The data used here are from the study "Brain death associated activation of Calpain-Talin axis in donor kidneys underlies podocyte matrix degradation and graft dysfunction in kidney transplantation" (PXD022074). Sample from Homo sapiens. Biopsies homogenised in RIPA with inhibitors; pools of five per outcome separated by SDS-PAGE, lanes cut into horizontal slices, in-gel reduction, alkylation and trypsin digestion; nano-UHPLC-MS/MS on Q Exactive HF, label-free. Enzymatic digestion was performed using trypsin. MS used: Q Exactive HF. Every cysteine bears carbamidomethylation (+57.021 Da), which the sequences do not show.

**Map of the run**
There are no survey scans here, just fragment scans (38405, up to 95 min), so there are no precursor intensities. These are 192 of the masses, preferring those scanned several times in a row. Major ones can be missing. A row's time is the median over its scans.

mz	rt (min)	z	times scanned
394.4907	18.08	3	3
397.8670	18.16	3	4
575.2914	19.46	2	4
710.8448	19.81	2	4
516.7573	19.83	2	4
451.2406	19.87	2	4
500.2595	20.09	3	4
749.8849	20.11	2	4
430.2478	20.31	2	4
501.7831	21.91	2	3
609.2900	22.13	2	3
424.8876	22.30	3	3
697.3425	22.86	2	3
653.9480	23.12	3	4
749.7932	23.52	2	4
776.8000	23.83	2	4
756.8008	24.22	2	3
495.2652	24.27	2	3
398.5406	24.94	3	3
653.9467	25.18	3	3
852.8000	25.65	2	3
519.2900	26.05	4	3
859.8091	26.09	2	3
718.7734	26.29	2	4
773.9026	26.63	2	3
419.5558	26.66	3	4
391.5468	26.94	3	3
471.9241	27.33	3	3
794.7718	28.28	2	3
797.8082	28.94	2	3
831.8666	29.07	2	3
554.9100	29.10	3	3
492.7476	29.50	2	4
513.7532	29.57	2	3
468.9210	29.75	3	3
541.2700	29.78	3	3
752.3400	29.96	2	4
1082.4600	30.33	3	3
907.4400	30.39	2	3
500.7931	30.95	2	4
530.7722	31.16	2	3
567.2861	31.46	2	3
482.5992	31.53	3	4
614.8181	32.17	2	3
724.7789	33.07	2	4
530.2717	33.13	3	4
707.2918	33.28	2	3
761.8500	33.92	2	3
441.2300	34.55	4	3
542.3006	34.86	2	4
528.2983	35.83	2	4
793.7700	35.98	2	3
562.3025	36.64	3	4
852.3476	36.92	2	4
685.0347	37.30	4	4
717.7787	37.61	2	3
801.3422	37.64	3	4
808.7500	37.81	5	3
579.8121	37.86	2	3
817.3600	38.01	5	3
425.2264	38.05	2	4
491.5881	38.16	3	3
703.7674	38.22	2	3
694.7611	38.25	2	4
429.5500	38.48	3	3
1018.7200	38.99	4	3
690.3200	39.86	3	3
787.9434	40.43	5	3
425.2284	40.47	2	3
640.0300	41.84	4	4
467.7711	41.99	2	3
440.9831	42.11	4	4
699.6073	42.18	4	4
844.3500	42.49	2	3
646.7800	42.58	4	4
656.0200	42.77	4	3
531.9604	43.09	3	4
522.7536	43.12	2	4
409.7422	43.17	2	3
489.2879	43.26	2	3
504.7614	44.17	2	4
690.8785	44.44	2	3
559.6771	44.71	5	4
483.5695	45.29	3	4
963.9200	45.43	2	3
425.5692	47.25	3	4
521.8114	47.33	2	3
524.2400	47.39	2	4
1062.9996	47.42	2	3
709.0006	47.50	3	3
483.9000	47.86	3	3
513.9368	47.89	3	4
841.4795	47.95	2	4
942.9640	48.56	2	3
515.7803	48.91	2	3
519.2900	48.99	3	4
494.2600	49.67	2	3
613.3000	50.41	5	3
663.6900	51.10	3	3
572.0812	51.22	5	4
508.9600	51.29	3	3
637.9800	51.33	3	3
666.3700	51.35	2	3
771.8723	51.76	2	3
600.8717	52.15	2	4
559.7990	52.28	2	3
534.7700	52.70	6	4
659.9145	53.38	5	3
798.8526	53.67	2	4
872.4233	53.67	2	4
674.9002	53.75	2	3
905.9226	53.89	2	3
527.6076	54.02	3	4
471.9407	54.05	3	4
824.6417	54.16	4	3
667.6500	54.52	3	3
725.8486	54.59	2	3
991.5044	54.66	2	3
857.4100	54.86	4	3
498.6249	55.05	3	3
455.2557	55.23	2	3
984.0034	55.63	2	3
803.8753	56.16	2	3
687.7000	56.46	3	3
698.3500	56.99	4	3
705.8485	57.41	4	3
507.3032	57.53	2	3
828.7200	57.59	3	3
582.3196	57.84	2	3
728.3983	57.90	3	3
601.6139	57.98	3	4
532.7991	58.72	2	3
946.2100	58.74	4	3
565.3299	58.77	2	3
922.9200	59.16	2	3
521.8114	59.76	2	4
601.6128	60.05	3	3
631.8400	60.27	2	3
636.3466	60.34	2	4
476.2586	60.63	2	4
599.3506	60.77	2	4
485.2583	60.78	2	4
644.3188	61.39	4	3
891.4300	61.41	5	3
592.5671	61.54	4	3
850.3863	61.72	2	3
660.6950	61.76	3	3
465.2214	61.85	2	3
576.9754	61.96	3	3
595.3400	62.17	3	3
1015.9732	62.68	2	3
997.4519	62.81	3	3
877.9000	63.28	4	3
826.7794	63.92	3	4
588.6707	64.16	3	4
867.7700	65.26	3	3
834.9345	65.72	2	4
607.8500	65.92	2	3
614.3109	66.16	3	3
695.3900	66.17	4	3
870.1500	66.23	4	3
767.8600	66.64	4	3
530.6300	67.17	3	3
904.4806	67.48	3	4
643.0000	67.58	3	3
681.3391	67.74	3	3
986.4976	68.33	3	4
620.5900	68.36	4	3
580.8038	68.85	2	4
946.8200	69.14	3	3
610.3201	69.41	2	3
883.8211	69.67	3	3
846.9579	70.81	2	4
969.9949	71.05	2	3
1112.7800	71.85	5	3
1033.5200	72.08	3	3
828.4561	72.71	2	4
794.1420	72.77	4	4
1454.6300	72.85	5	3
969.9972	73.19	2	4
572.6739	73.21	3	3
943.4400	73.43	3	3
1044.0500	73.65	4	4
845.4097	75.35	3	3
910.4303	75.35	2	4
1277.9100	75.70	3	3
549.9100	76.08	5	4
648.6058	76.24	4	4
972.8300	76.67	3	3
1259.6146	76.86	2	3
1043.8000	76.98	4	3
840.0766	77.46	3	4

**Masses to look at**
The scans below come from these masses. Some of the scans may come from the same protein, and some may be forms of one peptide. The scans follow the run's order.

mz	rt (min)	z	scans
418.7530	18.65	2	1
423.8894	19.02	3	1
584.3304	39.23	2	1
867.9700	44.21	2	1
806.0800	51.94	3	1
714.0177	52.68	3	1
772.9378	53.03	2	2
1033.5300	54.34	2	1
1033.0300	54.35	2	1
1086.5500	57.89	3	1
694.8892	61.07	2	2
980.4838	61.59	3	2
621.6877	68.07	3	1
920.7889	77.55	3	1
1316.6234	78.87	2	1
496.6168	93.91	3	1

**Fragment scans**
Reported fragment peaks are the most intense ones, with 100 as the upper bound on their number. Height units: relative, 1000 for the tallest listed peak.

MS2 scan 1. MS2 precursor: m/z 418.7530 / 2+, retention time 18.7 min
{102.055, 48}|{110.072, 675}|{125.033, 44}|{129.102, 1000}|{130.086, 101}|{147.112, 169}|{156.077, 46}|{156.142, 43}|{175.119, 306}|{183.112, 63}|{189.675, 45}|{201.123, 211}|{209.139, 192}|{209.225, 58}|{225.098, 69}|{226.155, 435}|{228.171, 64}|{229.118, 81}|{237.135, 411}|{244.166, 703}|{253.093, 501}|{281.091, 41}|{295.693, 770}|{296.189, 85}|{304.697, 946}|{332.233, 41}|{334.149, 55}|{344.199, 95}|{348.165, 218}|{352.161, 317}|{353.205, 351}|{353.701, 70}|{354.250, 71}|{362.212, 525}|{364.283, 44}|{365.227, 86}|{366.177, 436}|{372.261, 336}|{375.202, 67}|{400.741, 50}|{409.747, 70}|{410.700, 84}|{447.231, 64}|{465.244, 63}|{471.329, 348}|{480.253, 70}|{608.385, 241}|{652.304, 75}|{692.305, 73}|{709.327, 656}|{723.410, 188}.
Ion assignments: y1-H2O 129.102, y5²⁺ 304.697, y2 244.166, imm. H 110.072, y6²⁺ 362.212, internal DH 253.093, b3 366.177, y2-H2O 226.155, internal HV 237.135, y6-H2O²⁺ 353.205, y4 471.329, y3 372.261, internal DHV 352.161, y5 608.385, b3-H2O 348.165, a2 201.123, internal HV-CO 209.139, y6 723.410, y1 147.112, y1-NH3 130.086, internal HVK 365.227, b2 229.118, y3-H2O 354.250, prec-H2O²⁺ 409.747, internal DHVK 480.253, y6-NH3²⁺ 353.701, internal DH-CO 225.098, b4-H2O 447.231, internal VK 228.171, b4 465.244
ID: IDHVKPK [0.99]
From: Acyl-CoA synthetase short-chain family member 3, mitochondrial (ACSS3, Q9H6R3)

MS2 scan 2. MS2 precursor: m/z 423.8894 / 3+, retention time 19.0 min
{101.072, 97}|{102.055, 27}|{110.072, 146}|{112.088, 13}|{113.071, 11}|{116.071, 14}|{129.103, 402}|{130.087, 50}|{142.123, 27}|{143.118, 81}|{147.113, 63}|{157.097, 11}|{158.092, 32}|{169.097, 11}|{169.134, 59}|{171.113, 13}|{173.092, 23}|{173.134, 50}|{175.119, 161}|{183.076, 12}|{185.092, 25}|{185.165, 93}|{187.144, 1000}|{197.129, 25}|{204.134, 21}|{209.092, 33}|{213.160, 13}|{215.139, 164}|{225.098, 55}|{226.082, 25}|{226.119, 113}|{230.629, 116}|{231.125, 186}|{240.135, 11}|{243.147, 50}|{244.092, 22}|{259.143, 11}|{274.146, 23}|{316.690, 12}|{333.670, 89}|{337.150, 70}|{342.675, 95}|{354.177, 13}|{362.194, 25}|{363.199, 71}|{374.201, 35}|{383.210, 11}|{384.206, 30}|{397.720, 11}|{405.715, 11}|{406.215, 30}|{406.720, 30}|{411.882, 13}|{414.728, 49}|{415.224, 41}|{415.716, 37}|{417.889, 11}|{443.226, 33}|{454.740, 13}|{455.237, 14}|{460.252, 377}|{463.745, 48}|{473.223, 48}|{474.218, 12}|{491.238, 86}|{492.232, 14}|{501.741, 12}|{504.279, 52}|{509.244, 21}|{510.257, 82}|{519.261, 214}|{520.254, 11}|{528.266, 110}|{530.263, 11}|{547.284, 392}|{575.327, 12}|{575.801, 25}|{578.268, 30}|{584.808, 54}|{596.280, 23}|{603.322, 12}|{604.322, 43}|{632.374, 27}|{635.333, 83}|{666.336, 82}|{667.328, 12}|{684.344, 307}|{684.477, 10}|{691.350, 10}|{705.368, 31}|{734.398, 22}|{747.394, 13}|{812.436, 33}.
Ion assignments: a2 187.144, y5 547.284, y4 460.252, y6 684.344, y9-H2O²⁺ 519.261, b2 215.139, y1 175.119, imm. H 110.072, y4²⁺ 230.629, y9²⁺ 528.266, y6²⁺ 342.675, y6-H2O²⁺ 333.670, prec²⁺ 635.333, y6-H2O 666.336, y3 363.199, internal HS 225.098, y10²⁺ 584.808, internal NK 243.147, y8²⁺ 463.745, y7 812.436, y4-NH3 443.226, y1-NH3 158.092, b6-H2O 705.368, y7²⁺ 406.720, imm. E 102.055, internal EN-H2O 226.082, b6²⁺ 362.194, internal SP 185.092, y10-H2O²⁺ 575.801, b2-H2O 197.129, y5²⁺ 274.146, internal EN 244.092, internal ENKH 509.244, y8-H2O²⁺ 13C 455.237, y8-H2O²⁺ 454.740, imm. R-NH3 112.088, internal SP-CO 157.097, y7-H2O²⁺ 397.720, y2-NH3 259.143, prec-H2O³⁺ 417.889
ID: TLENKHSPSTR [0.99]
From: Acyl-CoA synthetase short-chain family member 3, mitochondrial (ACSS3, Q9H6R3)

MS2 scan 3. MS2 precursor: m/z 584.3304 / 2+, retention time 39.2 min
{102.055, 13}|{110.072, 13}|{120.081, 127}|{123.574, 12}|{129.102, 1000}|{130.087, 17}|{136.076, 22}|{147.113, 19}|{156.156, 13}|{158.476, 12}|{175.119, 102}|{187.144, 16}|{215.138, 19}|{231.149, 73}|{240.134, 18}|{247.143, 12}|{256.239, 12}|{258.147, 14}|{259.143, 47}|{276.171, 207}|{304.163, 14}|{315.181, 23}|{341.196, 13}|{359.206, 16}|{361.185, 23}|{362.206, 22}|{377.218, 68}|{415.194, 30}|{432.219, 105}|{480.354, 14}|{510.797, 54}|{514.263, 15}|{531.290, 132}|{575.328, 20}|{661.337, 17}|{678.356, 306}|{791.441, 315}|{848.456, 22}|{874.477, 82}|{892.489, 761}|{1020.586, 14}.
Ion assignments: y8 892.489, y7 791.441, y6 678.356, b2 276.171, y5 531.290, imm. F 120.081, y4 432.219, y1 175.119, y8-H2O 874.477, b3 377.218, y9²⁺ 510.797, b2-NH3 259.143, y4-NH3 415.194, y3 361.185, internal TLF 362.206, prec-H2O²⁺ 575.328, internal TL 215.138, y6-NH3 661.337, b3-H2O 359.206, internal TL-CO 187.144, y5-NH3 514.263, y9 1020.586, y2 304.163, imm. E 102.055, internal FV 247.143
ID: FKTLFVAGER [0.99]
From: Acyl-CoA synthetase short-chain family member 3, mitochondrial (ACSS3, Q9H6R3)

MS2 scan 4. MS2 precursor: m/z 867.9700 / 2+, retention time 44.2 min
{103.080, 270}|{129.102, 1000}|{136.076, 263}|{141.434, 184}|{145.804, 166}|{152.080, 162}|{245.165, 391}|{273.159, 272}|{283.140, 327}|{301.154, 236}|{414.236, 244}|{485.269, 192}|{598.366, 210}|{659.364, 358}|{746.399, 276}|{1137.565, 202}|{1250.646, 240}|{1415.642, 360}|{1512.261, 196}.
Ion assignments: y1-H2O 129.102, y6 659.364, b3-H2O 283.140, y7 746.399, a3 273.159, imm. Y 136.076, b4 414.236, y11 1250.646, b3 301.154, b6 598.366, y10 1137.565, b5 485.269
ID: GDKIAIIYDSPVTNTK [0.90]
From: Acyl-CoA synthetase short-chain family member 3, mitochondrial (ACSS3, Q9H6R3)

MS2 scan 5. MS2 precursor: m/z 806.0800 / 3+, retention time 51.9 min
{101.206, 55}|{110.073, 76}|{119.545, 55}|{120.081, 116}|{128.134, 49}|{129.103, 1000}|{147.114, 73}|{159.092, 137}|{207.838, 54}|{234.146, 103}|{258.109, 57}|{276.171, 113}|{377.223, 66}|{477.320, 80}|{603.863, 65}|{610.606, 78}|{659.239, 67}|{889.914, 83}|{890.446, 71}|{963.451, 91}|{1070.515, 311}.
Ion assignments: y1-H2O 129.103, y18²⁺ 1070.515, imm. W 159.092, imm. F 120.081, b2 276.171, y2 234.146, y16²⁺ 963.451, y15²⁺ 889.914, y1 147.114, b3 377.223, internal AGE 258.109
ID: FKTLFVAGERCDVETLEWSK as its M+1 isotope [0.90]
From: Acyl-CoA synthetase short-chain family member 3, mitochondrial (ACSS3, Q9H6R3)

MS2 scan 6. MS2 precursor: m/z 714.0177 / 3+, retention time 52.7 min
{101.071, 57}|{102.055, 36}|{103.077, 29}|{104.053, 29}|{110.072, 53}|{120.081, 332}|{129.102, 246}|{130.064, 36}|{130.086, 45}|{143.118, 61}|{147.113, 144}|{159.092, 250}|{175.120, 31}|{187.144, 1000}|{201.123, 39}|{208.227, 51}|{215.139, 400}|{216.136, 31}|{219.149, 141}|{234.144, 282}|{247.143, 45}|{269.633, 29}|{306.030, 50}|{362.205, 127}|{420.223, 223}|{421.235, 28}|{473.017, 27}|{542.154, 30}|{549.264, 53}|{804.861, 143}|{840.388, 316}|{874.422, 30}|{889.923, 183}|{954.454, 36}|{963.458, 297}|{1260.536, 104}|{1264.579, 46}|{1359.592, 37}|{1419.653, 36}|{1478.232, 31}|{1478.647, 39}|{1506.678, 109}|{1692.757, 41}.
Ion assignments: a2 187.144, b2 215.139, imm. F 120.081, y14²⁺ 840.388, y16²⁺ 963.458, y2 234.144, imm. W 159.092, y1-H2O 129.102, y3 420.223, y15²⁺ 889.923, y1 147.113, y13²⁺ 804.861, internal FV-CO 219.149, b3 362.205, y4 549.264, y1-NH3 130.086, internal FV 247.143, y16-H2O²⁺ 954.454, imm. E 102.055, y2-H2O 216.136, y7-H2O 874.422
ID: TLFVAGERCDVETLEWSK [0.90]
From: Acyl-CoA synthetase short-chain family member 3, mitochondrial (ACSS3, Q9H6R3)

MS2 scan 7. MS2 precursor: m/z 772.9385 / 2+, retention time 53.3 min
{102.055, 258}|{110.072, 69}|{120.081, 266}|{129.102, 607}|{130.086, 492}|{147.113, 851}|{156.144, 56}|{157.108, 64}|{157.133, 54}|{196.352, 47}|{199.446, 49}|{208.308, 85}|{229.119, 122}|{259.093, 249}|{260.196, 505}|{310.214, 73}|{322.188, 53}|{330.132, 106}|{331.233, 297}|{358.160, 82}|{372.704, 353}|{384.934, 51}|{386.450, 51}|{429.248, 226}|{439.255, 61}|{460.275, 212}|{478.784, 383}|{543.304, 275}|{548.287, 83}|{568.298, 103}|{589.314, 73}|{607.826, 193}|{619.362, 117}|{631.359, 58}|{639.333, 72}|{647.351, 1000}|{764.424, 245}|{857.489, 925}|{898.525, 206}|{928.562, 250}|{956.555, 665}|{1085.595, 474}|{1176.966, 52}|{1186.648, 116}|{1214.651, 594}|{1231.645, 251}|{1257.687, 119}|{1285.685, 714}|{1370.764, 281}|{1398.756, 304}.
Ion assignments: b5 647.351, b7 857.489, y1 147.113, b11 1285.685, b8 956.555, y1-H2O 129.102, b10 1214.651, y2 260.196, y1-NH3 130.086, b9 1085.595, b8²⁺ 478.784, b6²⁺ 372.704, b12 1398.756, y3 331.233, y12-H2O 1370.764, b9²⁺ 543.304, imm. E 102.055, a8 928.562, internal EE 259.093, prec-NH3²⁺ 764.424, b7²⁺ 429.248, y4 460.275, y8 898.525, b10²⁺ 607.826, internal VE 229.119, a11 1257.687, a10 1186.648, internal EEA 330.132, internal PLVEE 568.298, b4 548.287, internal VEE 358.160, internal VPL 310.214, y5 589.314, internal PLVEEA 639.333, internal PLVE 439.255
ID: RVEYVPLVEEALK [0.99]
From: Acyl-CoA synthetase short-chain family member 3, mitochondrial (ACSS3, Q9H6R3)

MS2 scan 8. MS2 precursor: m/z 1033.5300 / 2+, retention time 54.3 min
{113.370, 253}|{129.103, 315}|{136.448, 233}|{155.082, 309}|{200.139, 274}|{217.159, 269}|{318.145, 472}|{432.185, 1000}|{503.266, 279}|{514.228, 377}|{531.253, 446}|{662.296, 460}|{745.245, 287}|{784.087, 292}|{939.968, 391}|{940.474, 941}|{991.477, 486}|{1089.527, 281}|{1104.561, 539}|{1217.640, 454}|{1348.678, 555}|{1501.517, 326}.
Ion assignments: internal PGYN 432.185, y16²⁺ 13C 940.474, y11 1348.678, y9 1104.561, y8 991.477, y10 1217.640, internal PGYNV 531.253, y16²⁺ 939.968
ID: SVPGYNVMILDDNMQKLK as its M+1 isotope [0.90]
From: Acyl-CoA synthetase short-chain family member 3, mitochondrial (ACSS3, Q9H6R3)

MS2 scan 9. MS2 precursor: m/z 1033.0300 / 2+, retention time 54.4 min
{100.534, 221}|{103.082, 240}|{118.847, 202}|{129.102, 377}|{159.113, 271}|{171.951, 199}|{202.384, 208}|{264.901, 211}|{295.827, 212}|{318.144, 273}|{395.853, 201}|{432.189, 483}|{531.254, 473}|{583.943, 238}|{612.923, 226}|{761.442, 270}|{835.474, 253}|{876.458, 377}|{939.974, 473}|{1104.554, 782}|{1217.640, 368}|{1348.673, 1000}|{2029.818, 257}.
Ion assignments: y11 1348.673, y9 1104.554, internal PGYNV 531.254, y16²⁺ 939.974, y7 876.458, y1-H2O 129.102, y10 1217.640, internal PGY 318.144, a2 159.113, y6 761.442
ID: SVPGYNVMILDDNMQKLK [0.90]
From: Acyl-CoA synthetase short-chain family member 3, mitochondrial (ACSS3, Q9H6R3)

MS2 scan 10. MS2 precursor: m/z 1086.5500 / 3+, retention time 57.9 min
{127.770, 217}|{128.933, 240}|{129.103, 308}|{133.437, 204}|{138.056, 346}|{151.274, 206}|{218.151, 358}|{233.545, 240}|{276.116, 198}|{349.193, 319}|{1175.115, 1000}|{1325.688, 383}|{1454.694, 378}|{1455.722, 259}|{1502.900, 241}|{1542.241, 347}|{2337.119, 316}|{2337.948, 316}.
Ion assignments: b21²⁺ 1175.115, b23²⁺ 1325.688, b25²⁺ 1454.694, y2 218.151, y3 349.193, y1-H2O 129.103
ID: ILIYNRPNMEAVPLAPGRDLDWDEEMAK as its M+1 isotope [0.60]; alternatively other [0.40]
From: Acyl-CoA synthetase short-chain family member 3, mitochondrial (ACSS3, Q9H6R3), if the peptide is right

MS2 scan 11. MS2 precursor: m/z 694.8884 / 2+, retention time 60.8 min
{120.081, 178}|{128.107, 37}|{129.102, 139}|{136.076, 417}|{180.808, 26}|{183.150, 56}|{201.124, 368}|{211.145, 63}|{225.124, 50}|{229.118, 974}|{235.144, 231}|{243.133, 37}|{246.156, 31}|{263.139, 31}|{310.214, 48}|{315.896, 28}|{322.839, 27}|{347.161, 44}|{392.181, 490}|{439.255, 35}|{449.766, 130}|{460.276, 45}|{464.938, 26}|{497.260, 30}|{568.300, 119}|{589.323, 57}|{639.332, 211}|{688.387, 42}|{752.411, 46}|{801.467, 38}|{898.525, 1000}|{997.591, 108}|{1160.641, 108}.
Against scan 7, the neutral mass is about 156.10 Da lighter. Shared peaks include scan 7's y4, y5 and y8. Shifted by that mass: scan 7's b4 to 392.181 (b3 here).
Ion assignments: y8 898.525, b2 229.118, b3 392.181, imm. Y 136.076, a2 201.124, internal YV-CO 235.144, internal PLVEEA 639.332, y1-H2O 129.102, y8²⁺ 449.766, internal PLVEE 568.300, y9 997.591, internal PL 211.145, y5 589.323, internal PL-CO 183.150, internal VPL 310.214, y4 460.276, y6 688.387, y7 801.467, internal PLVE 439.255, internal YV 263.139
ID: VEYVPLVEEALK [0.99]
From: Acyl-CoA synthetase short-chain family member 3, mitochondrial (ACSS3, Q9H6R3)

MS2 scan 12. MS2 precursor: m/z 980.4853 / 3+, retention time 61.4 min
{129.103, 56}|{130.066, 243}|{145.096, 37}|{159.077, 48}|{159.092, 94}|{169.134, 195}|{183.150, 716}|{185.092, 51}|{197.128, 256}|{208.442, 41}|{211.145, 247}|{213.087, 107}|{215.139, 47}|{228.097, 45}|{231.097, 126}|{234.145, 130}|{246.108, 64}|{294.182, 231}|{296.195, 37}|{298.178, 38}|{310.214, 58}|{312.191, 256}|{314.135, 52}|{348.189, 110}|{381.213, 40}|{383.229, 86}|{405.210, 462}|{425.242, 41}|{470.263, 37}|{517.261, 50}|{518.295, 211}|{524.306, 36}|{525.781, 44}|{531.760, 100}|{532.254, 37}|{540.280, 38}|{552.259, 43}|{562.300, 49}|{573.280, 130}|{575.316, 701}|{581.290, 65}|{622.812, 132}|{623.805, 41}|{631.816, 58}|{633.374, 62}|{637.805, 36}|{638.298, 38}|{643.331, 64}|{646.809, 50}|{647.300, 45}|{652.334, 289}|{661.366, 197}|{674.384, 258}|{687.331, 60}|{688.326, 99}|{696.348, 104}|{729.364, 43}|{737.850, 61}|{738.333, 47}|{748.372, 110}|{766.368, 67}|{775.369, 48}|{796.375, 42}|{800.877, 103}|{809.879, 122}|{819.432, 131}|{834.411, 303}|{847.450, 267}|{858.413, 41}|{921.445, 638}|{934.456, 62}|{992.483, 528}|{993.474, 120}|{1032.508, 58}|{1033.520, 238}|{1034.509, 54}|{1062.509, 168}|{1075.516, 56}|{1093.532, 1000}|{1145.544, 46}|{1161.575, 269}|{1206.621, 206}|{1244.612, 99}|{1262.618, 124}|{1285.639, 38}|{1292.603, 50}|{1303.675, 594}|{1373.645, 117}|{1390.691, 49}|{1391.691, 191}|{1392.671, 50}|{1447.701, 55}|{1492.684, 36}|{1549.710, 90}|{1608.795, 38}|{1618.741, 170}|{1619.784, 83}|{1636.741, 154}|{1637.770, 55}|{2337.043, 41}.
Ion assignments: y11 1093.532, internal PI-CO 183.150, y6 575.316, y9 921.445, y13 1303.675, y10 992.483, y4 405.210, y8 834.411, y13²⁺ 652.334, b9 1161.575, b7 847.450, y7 674.384, b2 197.128, internal PIT 312.191, internal PI 211.145, b8 1033.520, internal PIT-H2O 294.182, y5 518.295, y12 1206.621, b6 661.366, a2 169.134, b11 1391.691, b14-H2O 1618.741, b10-H2O²⁺ 622.812, y2 234.145, internal TE 231.097, b10 1262.618, b14-H2O²⁺ 809.879, b11-H2O 1373.645, y3 348.189, internal PVLDHW 748.372, internal TE-H2O 213.087, b11²⁺ 696.348, b10-H2O 1244.612, imm. W 159.092, internal PITA 383.229, b13-H2O²⁺ 766.368, b9²⁺ 581.290, y13-H2O²⁺ 643.331, internal TGS 246.108, a6 633.374, b12-H2O²⁺ 737.850, b11-H2O²⁺ 687.331, b10²⁺ 631.816, internal PVL 310.214, y1-H2O 129.103, y11-H2O 1075.516, y15 1447.701, internal SP 185.092, b8²⁺ 517.261, internal PVLDH 562.300, y14 1390.691, internal TG 159.077, b13²⁺ 775.369, internal IT 215.139, internal TGS-H2O 228.097, internal LDHW 552.259, internal PVLD 425.242, b15-H2O²⁺ 858.413, y13-H2O 1285.639, internal SPI 298.178, b3 296.195, internal PITAS 470.263, b5 524.306
ID: VPVLDHWWQTETGSPITASCVGLGNSK [0.99]
From: Acyl-CoA synthetase short-chain family member 3, mitochondrial (ACSS3, Q9H6R3)

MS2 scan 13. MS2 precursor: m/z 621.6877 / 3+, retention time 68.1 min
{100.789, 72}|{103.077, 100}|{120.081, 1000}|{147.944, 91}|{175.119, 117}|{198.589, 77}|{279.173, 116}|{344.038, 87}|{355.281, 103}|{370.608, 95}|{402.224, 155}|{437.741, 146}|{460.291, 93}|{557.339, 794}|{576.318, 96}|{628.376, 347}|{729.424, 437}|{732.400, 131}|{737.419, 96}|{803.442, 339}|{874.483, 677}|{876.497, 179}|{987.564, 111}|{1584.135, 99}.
Ion assignments: imm. F 120.081, y5 557.339, b9 874.483, y7 729.424, y6 628.376, b8 803.442, y8 876.497, b8²⁺ 402.224, b9²⁺ 437.741, b7 732.400, y1 175.119, y5²⁺ 279.173, b10 987.564, b5 576.318, y4 460.291
ID: (+26.02)-VLAEHGVAALFTAPTAIR [0.85]; alternatively other [0.15]
From: Acyl-CoA synthetase short-chain family member 3, mitochondrial (ACSS3, Q9H6R3)

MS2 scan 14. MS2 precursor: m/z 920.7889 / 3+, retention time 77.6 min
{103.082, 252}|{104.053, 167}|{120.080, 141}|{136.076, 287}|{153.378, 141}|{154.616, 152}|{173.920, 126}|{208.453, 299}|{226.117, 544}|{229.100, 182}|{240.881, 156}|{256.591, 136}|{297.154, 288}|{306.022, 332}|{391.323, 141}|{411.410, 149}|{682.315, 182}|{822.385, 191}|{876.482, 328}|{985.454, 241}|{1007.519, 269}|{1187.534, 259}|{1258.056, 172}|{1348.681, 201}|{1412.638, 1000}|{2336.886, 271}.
Ion assignments: y12 1412.638, internal PQ 226.117, b8 876.482, internal PQA 297.154, imm. Y 136.076, b9 1007.519, y10 1187.534, y8 985.454, b12 1348.681, y7 822.385, internal MP 229.100, imm. M 104.053
ID: KGDTVVIYMPMIPQAMYTMLACAR [0.90]
From: Acyl-CoA synthetase short-chain family member 3, mitochondrial (ACSS3, Q9H6R3)

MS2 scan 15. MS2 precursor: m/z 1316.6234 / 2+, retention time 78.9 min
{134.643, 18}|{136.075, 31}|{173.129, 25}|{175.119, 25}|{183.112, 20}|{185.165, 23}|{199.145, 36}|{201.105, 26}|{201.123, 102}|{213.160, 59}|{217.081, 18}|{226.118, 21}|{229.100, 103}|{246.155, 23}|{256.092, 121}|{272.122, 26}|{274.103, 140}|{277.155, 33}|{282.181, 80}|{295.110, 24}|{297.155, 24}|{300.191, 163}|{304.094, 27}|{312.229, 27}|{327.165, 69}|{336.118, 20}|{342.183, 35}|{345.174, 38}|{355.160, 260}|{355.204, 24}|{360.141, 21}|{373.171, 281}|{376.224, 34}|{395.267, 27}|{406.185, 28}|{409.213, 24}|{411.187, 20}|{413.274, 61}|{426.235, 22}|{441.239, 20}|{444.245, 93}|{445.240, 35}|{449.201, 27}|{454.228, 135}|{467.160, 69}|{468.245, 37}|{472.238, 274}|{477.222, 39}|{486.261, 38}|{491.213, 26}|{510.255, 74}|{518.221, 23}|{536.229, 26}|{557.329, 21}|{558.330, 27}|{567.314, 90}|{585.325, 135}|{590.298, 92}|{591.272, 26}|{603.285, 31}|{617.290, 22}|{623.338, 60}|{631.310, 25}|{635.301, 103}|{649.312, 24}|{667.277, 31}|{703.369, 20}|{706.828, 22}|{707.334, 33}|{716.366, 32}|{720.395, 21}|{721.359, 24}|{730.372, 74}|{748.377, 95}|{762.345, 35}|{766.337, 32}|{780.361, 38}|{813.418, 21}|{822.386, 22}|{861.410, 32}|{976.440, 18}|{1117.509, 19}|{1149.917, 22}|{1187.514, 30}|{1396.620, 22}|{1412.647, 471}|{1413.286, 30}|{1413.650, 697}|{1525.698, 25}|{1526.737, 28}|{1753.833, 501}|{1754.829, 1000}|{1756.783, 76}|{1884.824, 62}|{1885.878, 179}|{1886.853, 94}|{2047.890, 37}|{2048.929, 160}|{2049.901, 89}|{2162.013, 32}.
Compared with scan 14, the neutral mass is about 128.11 Da lighter. The peaks in common include that scan's y7, y10 and y12. Shifted by that mass: scan 14's b8 to 748.377 (b7 here).
Ion assignments: y15 13C 1754.829, y12 13C 1413.650, y15 1753.833, y12 1412.647, b4 373.171, b5 472.238, b4-H2O 355.160, internal TVV 300.191, b3 274.103, b5-H2O 454.228, b6 585.325, b3-H2O 256.092, b7 748.377, a5 444.245, y5 590.298, b6-H2O 567.314, internal TVV-H2O 282.181, b7-H2O 730.372, internal TVVI 413.274, y4 477.222, a4 345.174, y17 2047.890, internal PMI 342.183, internal VIY 376.224, y12²⁺ 13C 707.334, b8-H2O 861.410, imm. Y 136.075, y10 1187.514, y3 406.185, internal VVI 312.229, y1 175.119, y6 721.359, internal PQA 297.155, y2 246.155, y12²⁺ 706.828, y7 822.386, internal MPM 360.141, a7 720.395, a6 557.329
ID: GDTVVIYMPMIPQAMYTMLACAR [0.99]
From: Acyl-CoA synthetase short-chain family member 3, mitochondrial (ACSS3, Q9H6R3)

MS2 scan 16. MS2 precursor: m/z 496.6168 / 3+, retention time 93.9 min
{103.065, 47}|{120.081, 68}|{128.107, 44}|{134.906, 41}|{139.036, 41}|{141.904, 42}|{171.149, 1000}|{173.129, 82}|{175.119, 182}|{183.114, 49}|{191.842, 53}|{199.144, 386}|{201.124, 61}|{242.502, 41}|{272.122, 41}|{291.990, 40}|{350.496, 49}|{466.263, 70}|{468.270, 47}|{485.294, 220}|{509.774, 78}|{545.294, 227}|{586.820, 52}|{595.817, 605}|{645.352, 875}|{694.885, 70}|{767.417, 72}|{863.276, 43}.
Ion assignments: a2 171.149, y12²⁺ 645.352, y11²⁺ 595.817, b2 199.144, y10²⁺ 545.294, y4 485.294, y1 175.119, internal VT-CO 173.129, y9²⁺ 509.774, y7-NH3 767.417, y13²⁺ 694.885, y8²⁺ 466.263, imm. F 120.081, internal VT 201.124, internal VT-H2O 183.114, y4-NH3 468.270
ID: VVVTASFGIEPGRR [0.99]
From: Acyl-CoA synthetase short-chain family member 3, mitochondrial (ACSS3, Q9H6R3)

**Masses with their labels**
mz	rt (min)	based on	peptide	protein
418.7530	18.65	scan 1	IDHVKPK	ACSS3
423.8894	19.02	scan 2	TLENKHSPSTR	ACSS3
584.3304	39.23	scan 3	FKTLFVAGER	ACSS3
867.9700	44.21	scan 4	GDKIAIIYDSPVTNTK	ACSS3
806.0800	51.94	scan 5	FKTLFVAGERCDVETLEWSK as its M+1 isotope	ACSS3
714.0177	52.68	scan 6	TLFVAGERCDVETLEWSK	ACSS3
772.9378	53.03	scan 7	RVEYVPLVEEALK	ACSS3
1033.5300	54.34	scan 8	SVPGYNVMILDDNMQKLK as its M+1 isotope	ACSS3
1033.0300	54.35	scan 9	SVPGYNVMILDDNMQKLK	ACSS3
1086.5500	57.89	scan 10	ILIYNRPNMEAVPLAPGRDLDWDEEMAK as its M+1 isotope (uncertain)	ACSS3, if the peptide is right
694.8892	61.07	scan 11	VEYVPLVEEALK	ACSS3
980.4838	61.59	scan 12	VPVLDHWWQTETGSPITASCVGLGNSK	ACSS3
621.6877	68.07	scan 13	(+26.02)-VLAEHGVAALFTAPTAIR	ACSS3
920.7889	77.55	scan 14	KGDTVVIYMPMIPQAMYTMLACAR	ACSS3
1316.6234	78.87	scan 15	GDTVVIYMPMIPQAMYTMLACAR	ACSS3
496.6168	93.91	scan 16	VVVTASFGIEPGRR	ACSS3

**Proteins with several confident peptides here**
- Scans 1, 2, 3, 4, 5, 6, 7, 8, 9, 11, 12, 13, 14, 15 and 16: 14 peptides of Acyl-CoA synthetase short-chain family member 3, mitochondrial (ACSS3, Q9H6R3). These scans cover residues 93-103, 126-141, 167-190, 211-243, 381-398, 418-437, 442-468 and 478-495 of its 686 residues. Scan 10 may belong here too.